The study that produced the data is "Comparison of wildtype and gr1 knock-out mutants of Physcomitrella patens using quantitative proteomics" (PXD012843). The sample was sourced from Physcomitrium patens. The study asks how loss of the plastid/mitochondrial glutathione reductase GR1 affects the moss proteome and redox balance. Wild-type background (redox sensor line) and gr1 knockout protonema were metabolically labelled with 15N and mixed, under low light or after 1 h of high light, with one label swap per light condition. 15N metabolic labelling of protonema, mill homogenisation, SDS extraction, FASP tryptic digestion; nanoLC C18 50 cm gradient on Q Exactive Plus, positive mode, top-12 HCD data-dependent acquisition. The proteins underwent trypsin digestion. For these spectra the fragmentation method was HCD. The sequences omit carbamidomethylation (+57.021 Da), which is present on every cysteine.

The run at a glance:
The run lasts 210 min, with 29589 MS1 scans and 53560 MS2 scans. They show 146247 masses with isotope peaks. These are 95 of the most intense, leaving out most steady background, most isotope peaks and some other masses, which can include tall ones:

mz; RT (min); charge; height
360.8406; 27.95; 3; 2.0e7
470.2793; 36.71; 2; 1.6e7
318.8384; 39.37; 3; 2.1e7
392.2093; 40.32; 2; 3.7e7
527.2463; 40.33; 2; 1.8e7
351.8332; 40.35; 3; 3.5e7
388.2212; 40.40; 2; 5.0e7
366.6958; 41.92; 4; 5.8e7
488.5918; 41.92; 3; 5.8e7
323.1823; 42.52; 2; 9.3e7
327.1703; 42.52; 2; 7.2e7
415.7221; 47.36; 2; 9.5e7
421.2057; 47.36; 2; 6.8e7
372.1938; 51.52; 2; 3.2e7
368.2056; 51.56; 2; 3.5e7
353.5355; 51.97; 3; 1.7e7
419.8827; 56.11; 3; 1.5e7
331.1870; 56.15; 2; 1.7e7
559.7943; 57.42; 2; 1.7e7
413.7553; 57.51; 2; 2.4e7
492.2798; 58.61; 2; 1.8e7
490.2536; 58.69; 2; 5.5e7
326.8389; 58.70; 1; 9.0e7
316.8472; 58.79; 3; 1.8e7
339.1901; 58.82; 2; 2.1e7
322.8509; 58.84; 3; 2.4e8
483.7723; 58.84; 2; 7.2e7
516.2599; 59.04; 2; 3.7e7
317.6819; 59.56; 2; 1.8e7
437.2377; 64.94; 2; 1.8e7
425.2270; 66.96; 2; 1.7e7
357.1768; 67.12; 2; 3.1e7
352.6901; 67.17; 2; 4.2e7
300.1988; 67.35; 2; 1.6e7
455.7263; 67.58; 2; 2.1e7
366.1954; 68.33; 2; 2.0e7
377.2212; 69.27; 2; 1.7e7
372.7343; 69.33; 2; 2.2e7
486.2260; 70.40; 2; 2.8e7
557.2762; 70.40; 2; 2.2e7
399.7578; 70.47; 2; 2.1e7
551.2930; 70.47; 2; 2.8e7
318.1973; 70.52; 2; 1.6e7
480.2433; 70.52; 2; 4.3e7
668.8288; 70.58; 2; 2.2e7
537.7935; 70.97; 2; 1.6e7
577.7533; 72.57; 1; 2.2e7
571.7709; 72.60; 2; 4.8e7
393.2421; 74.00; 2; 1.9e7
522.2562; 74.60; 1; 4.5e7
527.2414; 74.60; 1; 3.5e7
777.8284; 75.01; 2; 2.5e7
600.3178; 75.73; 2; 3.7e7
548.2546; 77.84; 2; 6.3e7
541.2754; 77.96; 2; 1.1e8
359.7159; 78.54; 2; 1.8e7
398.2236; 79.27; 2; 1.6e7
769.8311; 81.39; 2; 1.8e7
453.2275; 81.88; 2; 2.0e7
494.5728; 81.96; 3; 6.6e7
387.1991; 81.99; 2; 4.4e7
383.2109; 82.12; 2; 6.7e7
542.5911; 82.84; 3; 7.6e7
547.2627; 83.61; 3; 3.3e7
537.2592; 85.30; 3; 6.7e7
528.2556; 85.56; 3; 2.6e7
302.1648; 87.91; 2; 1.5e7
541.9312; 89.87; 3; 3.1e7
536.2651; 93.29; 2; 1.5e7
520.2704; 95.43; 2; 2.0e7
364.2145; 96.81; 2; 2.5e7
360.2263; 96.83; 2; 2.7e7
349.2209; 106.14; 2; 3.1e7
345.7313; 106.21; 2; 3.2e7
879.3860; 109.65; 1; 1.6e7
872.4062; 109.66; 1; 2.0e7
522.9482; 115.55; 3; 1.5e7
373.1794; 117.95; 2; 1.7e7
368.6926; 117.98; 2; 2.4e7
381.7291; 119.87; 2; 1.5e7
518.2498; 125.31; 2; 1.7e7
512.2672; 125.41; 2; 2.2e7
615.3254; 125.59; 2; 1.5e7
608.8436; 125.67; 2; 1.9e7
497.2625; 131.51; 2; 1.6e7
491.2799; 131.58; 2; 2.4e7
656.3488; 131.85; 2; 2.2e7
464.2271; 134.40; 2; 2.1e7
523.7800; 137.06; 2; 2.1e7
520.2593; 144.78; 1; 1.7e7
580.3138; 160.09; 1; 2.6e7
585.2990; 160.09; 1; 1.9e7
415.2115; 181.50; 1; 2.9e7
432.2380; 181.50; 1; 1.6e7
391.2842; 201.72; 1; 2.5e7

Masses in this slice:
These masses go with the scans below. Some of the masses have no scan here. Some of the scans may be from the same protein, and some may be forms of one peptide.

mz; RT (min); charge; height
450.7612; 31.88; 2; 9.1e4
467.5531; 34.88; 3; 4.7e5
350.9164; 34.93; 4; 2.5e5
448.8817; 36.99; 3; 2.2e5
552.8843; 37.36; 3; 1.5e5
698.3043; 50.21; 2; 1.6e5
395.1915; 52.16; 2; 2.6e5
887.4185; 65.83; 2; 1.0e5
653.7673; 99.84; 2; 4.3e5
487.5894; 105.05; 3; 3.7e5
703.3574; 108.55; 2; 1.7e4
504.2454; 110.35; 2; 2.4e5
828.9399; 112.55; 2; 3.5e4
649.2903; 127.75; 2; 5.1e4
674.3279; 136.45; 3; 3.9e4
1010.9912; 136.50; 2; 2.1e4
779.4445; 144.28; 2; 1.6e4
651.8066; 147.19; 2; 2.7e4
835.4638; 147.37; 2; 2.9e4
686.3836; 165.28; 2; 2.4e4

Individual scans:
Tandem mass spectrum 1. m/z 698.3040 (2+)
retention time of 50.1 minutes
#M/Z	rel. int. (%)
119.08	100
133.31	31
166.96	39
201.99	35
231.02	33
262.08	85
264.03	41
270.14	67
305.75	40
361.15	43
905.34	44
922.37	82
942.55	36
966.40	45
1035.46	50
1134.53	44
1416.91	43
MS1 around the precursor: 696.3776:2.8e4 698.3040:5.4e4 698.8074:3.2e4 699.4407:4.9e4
What each peak is: 922.37 = y8+ | 1035.46 = y9+ +L | 1134.53 = y10+ +V | 262.08 = b2+ +TC | 361.15 = b3+ +V | 905.34 = y8-NH3+
What it could be:
1. TCVLNDNTNCGK, probability 90%

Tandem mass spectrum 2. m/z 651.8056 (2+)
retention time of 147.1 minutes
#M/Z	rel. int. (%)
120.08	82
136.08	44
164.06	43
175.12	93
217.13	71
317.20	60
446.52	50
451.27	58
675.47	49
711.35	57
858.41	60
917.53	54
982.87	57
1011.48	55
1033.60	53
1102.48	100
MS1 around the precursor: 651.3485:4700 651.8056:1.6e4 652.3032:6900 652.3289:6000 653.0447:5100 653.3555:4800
What each peak is: 175.12 = y1+ +R | 451.27 = y3+ +LY | 711.35 = y5+ +ME | 858.41 = y6+ +F | 1102.48 = y8+ +ED | 120.08 = imm F | 136.08 = imm Y
What it could be:
1. LSEDFMELYR, probability 99%

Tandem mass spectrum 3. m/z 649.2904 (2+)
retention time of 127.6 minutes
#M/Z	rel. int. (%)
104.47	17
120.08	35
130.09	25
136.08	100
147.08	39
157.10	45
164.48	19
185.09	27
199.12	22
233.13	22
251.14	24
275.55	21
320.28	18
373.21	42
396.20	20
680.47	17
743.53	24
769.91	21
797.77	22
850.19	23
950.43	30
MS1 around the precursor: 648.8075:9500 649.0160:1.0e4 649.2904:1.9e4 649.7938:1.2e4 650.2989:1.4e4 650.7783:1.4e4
What each peak is: 373.21 = y3+ +PEK | 950.43 = y7+ | 185.09 = b2+ +SP | 130.09 = y1-NH3+ | 157.10 = a2+ | 120.08 = imm F | 136.08 = imm Y
What it could be:
1. SPYFWDEPEK, probability 90%

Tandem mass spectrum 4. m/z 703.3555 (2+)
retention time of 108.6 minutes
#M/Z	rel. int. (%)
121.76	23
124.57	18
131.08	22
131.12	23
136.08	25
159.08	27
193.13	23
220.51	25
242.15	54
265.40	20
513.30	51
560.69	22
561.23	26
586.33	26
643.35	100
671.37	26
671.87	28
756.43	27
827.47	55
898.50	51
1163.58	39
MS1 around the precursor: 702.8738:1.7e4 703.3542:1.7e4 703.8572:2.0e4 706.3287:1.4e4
What each peak is: 586.33 = y6+ | 643.35 = y7+ +G | 756.43 = y8+ +I | 827.47 = y9+ +A | 898.50 = y10+ +A | 159.08 = b2+ +SA | 561.23 = b6-H2O+ | 131.08 = a2+ | 242.15 = int(AIG) | 136.08 = imm Y
What it could be:
1. SAEGYAAIGGGSPLR, probability 90%

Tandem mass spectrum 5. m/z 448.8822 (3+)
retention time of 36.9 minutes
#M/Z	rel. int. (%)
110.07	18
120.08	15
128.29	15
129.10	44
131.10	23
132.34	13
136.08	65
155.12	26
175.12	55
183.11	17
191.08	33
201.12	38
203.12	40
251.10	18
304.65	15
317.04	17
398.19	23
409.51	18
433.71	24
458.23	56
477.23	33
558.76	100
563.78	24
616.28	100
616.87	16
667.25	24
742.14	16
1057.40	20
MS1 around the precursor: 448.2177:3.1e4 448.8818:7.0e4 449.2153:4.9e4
What each peak is: 175.12 = y1+ +R | 398.19 = y6++ | 433.71 = y7++ +A | 477.23 = y8++ +S | 558.76 = y9++ +Y | 616.28 = y10++ +D | 201.12 = a2+ | 251.10 = int(YS) | 110.07 = imm H | 136.08 = imm Y
What it could be:
1. IDYSAPHDRDR, probability 99%

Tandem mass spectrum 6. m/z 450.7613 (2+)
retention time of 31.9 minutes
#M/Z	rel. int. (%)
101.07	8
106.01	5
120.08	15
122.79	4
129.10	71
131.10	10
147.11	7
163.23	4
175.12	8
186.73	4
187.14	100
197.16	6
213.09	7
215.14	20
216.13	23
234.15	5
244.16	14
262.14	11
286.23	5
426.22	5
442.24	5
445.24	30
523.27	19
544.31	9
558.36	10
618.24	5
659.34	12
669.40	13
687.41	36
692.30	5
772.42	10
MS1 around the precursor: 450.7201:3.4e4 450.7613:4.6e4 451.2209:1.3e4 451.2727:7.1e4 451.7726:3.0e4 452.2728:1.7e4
What each peak is: 147.11 = y1+ +K | 234.15 = y2+ +S | 445.24 = y4+ +PN | 544.31 = y5+ +V | 659.34 = y6+ +D | 772.42 = y7+ +I | 129.10 = y1-H2O+ | 216.13 = y2-H2O+ | 442.24 = precursor-NH3++
What it could be:
1. KIDVPNSK, probability 99%

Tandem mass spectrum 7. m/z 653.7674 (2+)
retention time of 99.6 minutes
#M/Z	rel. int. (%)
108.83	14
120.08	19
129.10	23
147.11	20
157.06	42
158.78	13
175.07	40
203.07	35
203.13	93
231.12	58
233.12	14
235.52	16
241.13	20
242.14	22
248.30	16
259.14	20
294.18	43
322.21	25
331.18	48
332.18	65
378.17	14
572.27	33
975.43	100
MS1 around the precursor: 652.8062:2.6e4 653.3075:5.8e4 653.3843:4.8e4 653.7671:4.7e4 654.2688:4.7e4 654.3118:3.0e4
What each peak is: 147.11 = y1+ +K | 294.18 = y2+ +F | 572.27 = y4+ +YD | 203.07 = b2+ +SD | 129.10 = y1-H2O+ | 175.07 = a2+ | 378.17 = int(VYD) | 120.08 = imm F
What it could be:
1. SDDGTCVYDFK, probability 90%

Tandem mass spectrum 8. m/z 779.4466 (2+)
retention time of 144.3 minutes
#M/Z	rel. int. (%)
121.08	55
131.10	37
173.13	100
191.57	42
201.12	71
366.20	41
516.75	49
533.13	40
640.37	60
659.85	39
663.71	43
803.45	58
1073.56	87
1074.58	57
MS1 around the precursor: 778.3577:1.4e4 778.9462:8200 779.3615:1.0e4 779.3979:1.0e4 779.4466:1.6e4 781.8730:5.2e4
What each peak is: 640.37 = y6+ | 803.45 = y7+ +Y | 1073.56 = y10+ +NGV | 201.12 = b2+ +TV | 173.13 = a2+
What it could be:
1. TVIGINGVYPGPTIR selected as M+1, probability 90%

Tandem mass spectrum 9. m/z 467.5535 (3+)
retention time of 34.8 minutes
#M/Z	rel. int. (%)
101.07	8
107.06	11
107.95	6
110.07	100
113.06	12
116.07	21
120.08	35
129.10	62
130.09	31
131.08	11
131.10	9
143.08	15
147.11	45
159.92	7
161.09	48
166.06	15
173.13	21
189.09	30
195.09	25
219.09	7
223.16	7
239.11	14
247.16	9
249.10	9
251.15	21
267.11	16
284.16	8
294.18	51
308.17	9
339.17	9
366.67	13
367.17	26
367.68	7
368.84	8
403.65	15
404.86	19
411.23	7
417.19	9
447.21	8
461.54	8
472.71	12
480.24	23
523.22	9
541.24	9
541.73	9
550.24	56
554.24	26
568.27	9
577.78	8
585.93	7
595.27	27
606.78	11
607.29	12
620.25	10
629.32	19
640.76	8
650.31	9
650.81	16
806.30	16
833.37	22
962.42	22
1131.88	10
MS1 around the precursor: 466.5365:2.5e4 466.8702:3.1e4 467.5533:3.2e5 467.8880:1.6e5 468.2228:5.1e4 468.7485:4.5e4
What each peak is: 147.11 = y1+ +K | 294.18 = y2+ +F | 480.24 = y4+ +GE | 595.27 = y5+ +D | 366.67 = y6++ +H | 833.37 = y7+ +T | 417.19 = y7++ | 962.42 = y8+ +E | 550.24 = y9++ +H | 367.17 = y9+++ | 606.78 = y10++ +L | 404.86 = y10+++ | 650.31 = y11++ +S | 189.09 = b2+ +TS | 568.27 = b5+ +LHE | 554.24 = b10++ | 129.10 = y1-H2O+ | 130.09 = y1-NH3+ | 472.71 = y8-H2O++ | 541.24 = y9-H2O++ | 541.73 = y9-NH3++ | 284.16 = b3-H2O+ | 161.09 = a2+ | 461.54 = precursor-H2O+++ | 223.16 = int(LH-CO) | 239.11 = int(TH) | 249.10 = int(HE-H2O) | 251.15 = int(LH) | 267.11 = int(HE) | 110.07 = imm H | 120.08 = imm F
What it could be:
1. TSLHETHDGEFK, probability 99%

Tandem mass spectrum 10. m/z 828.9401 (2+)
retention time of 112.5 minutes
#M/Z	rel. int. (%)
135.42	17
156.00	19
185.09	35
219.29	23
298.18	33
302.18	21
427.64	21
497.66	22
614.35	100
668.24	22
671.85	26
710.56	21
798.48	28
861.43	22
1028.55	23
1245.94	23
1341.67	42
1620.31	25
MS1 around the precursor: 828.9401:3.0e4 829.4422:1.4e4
What each peak is: 614.35 = y6+ | 798.48 = y8+ +LA | 1028.55 = y10+ +TE | 1341.67 = y13+ +PES | 185.09 = b2-H2O+ | 298.18 = b3-H2O+
What it could be:
1. TTIPESTELAPPATTK, probability 90%

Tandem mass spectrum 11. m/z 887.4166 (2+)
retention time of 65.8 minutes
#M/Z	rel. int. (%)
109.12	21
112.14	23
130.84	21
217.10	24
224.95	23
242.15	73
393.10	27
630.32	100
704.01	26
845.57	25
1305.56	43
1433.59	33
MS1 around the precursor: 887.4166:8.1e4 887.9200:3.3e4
What each peak is: 630.32 = y6+ | 1305.56 = y12+ | 1433.59 = y13+ +Q | 242.15 = b2+ +IQ
What it could be:
1. IQVQNDSETEPGATER, probability 90%

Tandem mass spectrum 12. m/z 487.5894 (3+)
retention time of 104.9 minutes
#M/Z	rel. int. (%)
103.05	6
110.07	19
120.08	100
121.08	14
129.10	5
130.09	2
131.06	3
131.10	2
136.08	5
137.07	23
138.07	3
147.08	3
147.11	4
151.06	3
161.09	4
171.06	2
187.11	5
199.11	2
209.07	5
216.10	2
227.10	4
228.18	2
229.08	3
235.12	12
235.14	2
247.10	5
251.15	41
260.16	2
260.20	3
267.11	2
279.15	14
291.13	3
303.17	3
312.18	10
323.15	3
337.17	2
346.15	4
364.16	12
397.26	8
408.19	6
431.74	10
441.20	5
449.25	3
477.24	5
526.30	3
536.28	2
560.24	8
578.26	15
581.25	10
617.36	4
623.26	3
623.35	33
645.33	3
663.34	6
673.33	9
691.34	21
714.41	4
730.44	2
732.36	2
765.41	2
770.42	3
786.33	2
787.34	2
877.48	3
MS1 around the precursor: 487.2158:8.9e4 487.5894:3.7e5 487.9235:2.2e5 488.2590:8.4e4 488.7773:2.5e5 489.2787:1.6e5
What each peak is: 147.11 = y1+ +K | 260.20 = y2+ +L | 397.26 = y3+ +H | 526.30 = y4+ +E | 623.35 = y5+ +P | 312.18 = y5++ | 770.42 = y6+ +F | 235.12 = b2+ +HP | 364.16 = b3+ +E | 578.26 = b5+ +VD | 691.34 = b6+ +L | 129.10 = y1-H2O+ | 130.09 = y1-NH3+ | 303.17 = y5-H2O++ | 346.15 = b3-H2O+ | 560.24 = b5-H2O+ | 673.33 = b6-H2O+ | 337.17 = b6-H2O++ | 663.34 = a6+ | 199.11 = int(PE-CO) | 227.10 = int(PE) | 267.11 = int(EH) | 441.20 = int(PEVD) | 477.24 = int(PEHL) | 110.07 = imm H | 120.08 = imm F
What it could be:
1. HPEVDLFPEHLK, probability 99%

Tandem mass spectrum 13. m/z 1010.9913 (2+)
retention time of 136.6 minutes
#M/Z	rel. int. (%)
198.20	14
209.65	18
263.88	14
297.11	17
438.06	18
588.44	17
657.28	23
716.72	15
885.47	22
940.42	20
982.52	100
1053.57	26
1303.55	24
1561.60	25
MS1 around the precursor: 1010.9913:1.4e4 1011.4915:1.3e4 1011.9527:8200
What each peak is: 885.47 = y8+ | 982.52 = y9+ +P | 1053.57 = y10+ +A
What it could be:
1. MPADYNIYAPPPVTETNK, probability 60%
2. another sequence or form, probability 40%

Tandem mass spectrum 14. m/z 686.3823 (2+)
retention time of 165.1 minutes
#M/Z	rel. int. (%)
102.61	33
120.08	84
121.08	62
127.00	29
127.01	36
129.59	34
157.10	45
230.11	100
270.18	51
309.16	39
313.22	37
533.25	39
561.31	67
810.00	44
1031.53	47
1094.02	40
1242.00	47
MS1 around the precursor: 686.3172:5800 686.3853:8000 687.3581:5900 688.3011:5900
What each peak is: 561.31 = y5+ | 1031.53 = y9+ | 157.10 = b2+ +GV | 270.18 = b3+ +L
What it could be:
1. GVLADILEPIM[+15.9949]GK, probability 90%

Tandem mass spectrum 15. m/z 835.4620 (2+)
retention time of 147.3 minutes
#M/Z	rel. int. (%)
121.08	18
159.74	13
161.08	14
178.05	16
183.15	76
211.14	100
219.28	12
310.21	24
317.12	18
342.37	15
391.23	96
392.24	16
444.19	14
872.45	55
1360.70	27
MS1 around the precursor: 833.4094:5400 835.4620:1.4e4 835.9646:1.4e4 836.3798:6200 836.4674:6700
What each peak is: 391.23 = y3+ +PFK | 1360.70 = y12+ | 211.14 = b2+ +PI | 310.21 = b3+ +V | 183.15 = a2+
What it could be:
1. PIVTQEQGLEAIPFK, probability 60%
2. another sequence or form, probability 40%

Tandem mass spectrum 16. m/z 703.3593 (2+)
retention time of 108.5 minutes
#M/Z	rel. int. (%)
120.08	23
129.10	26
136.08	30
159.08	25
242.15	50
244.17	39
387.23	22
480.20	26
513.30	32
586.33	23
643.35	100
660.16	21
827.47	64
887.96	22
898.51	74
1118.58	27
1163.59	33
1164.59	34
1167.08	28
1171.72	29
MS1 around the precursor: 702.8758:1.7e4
The same precursor as scan 4 and at about the same time. Shared peaks include scan 4's b2+, y6+, y7+, y9+ and y10+.
What each peak is: 586.33 = y6+ | 643.35 = y7+ +G | 827.47 = y9+ +AI | 898.51 = y10+ +A | 1118.58 = y12+ +GY | 159.08 = b2+ +SA | 242.15 = int(AIG) | 136.08 = imm Y
What it could be:
1. SAEGYAAIGGGSPLR, probability 90%

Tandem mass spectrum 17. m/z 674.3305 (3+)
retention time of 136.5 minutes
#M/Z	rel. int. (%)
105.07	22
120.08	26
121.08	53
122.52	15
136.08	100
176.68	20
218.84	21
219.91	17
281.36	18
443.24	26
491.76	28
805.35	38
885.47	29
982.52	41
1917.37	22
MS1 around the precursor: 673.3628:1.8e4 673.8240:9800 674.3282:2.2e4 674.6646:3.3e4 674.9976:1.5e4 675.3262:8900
What each peak is: 885.47 = y8+ | 443.24 = y8++ | 982.52 = y9+ +P | 491.76 = y9++ | 805.35 = b7+ | 136.08 = imm Y
What it could be:
1. MPADYNIYAPPPVTETNK, probability 60%
2. another sequence or form, probability 40%

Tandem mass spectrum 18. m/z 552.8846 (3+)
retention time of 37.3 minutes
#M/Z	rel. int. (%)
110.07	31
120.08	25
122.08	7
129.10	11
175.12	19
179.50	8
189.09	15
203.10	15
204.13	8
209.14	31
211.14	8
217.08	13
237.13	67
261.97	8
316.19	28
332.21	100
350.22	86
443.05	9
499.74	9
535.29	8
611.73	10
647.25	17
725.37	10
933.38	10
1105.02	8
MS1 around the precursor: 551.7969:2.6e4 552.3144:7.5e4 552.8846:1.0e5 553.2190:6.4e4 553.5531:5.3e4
What each peak is: 204.13 = y2+ +GK | 933.38 = y8+ | 611.73 = y11++ +SDS | 217.08 = b2+ +TD | 647.25 = b12++ | 129.10 = y1-H2O+ | 189.09 = a2+ | 110.07 = imm H | 120.08 = imm F
What it could be:
1. TDFASDSHNCGTCGK, probability 90%

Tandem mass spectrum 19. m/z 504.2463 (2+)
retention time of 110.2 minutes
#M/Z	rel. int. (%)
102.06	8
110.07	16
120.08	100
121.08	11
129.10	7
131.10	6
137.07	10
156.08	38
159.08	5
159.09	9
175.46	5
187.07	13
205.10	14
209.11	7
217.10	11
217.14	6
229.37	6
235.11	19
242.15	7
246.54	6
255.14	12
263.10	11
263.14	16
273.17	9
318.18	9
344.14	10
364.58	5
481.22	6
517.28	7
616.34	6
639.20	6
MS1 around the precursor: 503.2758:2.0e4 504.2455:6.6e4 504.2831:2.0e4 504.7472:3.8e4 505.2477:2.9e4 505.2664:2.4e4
What each peak is: 156.08 = y1+ +H | 255.14 = y2+ +V | 517.28 = y4+ +YV | 616.34 = y5+ +V | 263.10 = b2+ +FD | 235.11 = a2+ | 263.14 = int(VY) | 344.14 = int(DEV) | 102.06 = imm E | 110.07 = imm H | 120.08 = imm F
What it could be:
1. FDEVYVVH, probability 99%

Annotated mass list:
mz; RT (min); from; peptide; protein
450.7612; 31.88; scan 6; KIDVPNSK; K Homology domain-containing protein (A0A2K1KBD4)
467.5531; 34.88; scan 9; TSLHETHDGEFK; GST C-terminal domain-containing protein (A0A7I4ASA6)
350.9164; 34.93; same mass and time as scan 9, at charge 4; TSLHETHDGEFK; GST C-terminal domain-containing protein (A0A7I4ASA6)
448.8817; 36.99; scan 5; IDYSAPHDRDR; GST C-terminal domain-containing protein (A0A7I4ASA6)
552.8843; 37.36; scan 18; TDFASDSHNCGTCGK; Uncharacterized protein (A0A2K1KIU1)
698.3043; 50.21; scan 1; TCVLNDNTNCGK; Uncharacterized protein (A0A2K1KIU1)
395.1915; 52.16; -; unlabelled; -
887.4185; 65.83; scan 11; IQVQNDSETEPGATER; K Homology domain-containing protein (A0A2K1KBD4)
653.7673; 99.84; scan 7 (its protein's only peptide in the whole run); SDDGTCVYDFK; Ribulose bisphosphate carboxylase/oxygenase activase, chloroplastic (A9RES5) (rests on one peptide)
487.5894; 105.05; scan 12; HPEVDLFPEHLK; GST C-terminal domain-containing protein (A0A7I4ASA6)
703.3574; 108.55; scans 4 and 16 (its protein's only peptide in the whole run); SAEGYAAIGGGSPLR; Ferrochelatase (A0A7I4BWQ0) (rests on one peptide)
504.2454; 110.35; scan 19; FDEVYVVH; GST C-terminal domain-containing protein (A0A7I4ASA6)
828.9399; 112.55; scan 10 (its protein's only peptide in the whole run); TTIPESTELAPPATTK; Plastid ribosomal protein L19 (A0A2K1IGI8) (rests on one peptide)
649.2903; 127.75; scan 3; SPYFWDEPEK; Cytochrome P450 (A9ST64)
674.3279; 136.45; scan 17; MPADYNIYAPPPVTETNK (uncertain); L-ascorbate oxidase (A0A2K1J6I1), if the peptide is right
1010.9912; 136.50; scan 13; MPADYNIYAPPPVTETNK (uncertain); L-ascorbate oxidase (A0A2K1J6I1), if the peptide is right
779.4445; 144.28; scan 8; TVIGINGVYPGPTIR selected as M+1; L-ascorbate oxidase (A0A2K1J6I1)
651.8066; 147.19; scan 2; LSEDFMELYR; Eukaryotic translation initiation factor 3 subunit H (A0A2K1KFZ9)
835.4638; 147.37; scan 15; PIVTQEQGLEAIPFK (uncertain); L-ascorbate oxidase (A0A2K1J6I1), if the peptide is right
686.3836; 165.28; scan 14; GVLADILEPIM[+15.9949]GK; Cytochrome P450 (A9ST64)

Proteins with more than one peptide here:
- Scans 1 and 18: 2 peptides of Uncharacterized protein (LOC112283023, A0A2K1KIU1). These scans cover residues 306-317 and 338-352 of its 436 residues.
- Scans 3 and 14: 2 peptides of Cytochrome P450 (LOC112281394, A9ST64). These scans cover residues 148-160 and 466-475 of its 586 residues.
- Scans 5, 9, 12 and 19: 4 peptides of GST C-terminal domain-containing protein (LOC112291309, A0A7I4ASA6). These scans cover residues 261-272, 419-430, 503-510 and 569-579 of its 585 residues.
- Scans 6 and 11: 2 peptides of K Homology domain-containing protein (LOC112284352, A0A2K1KBD4). These scans cover residues 169-176 and 296-311 of its 565 residues.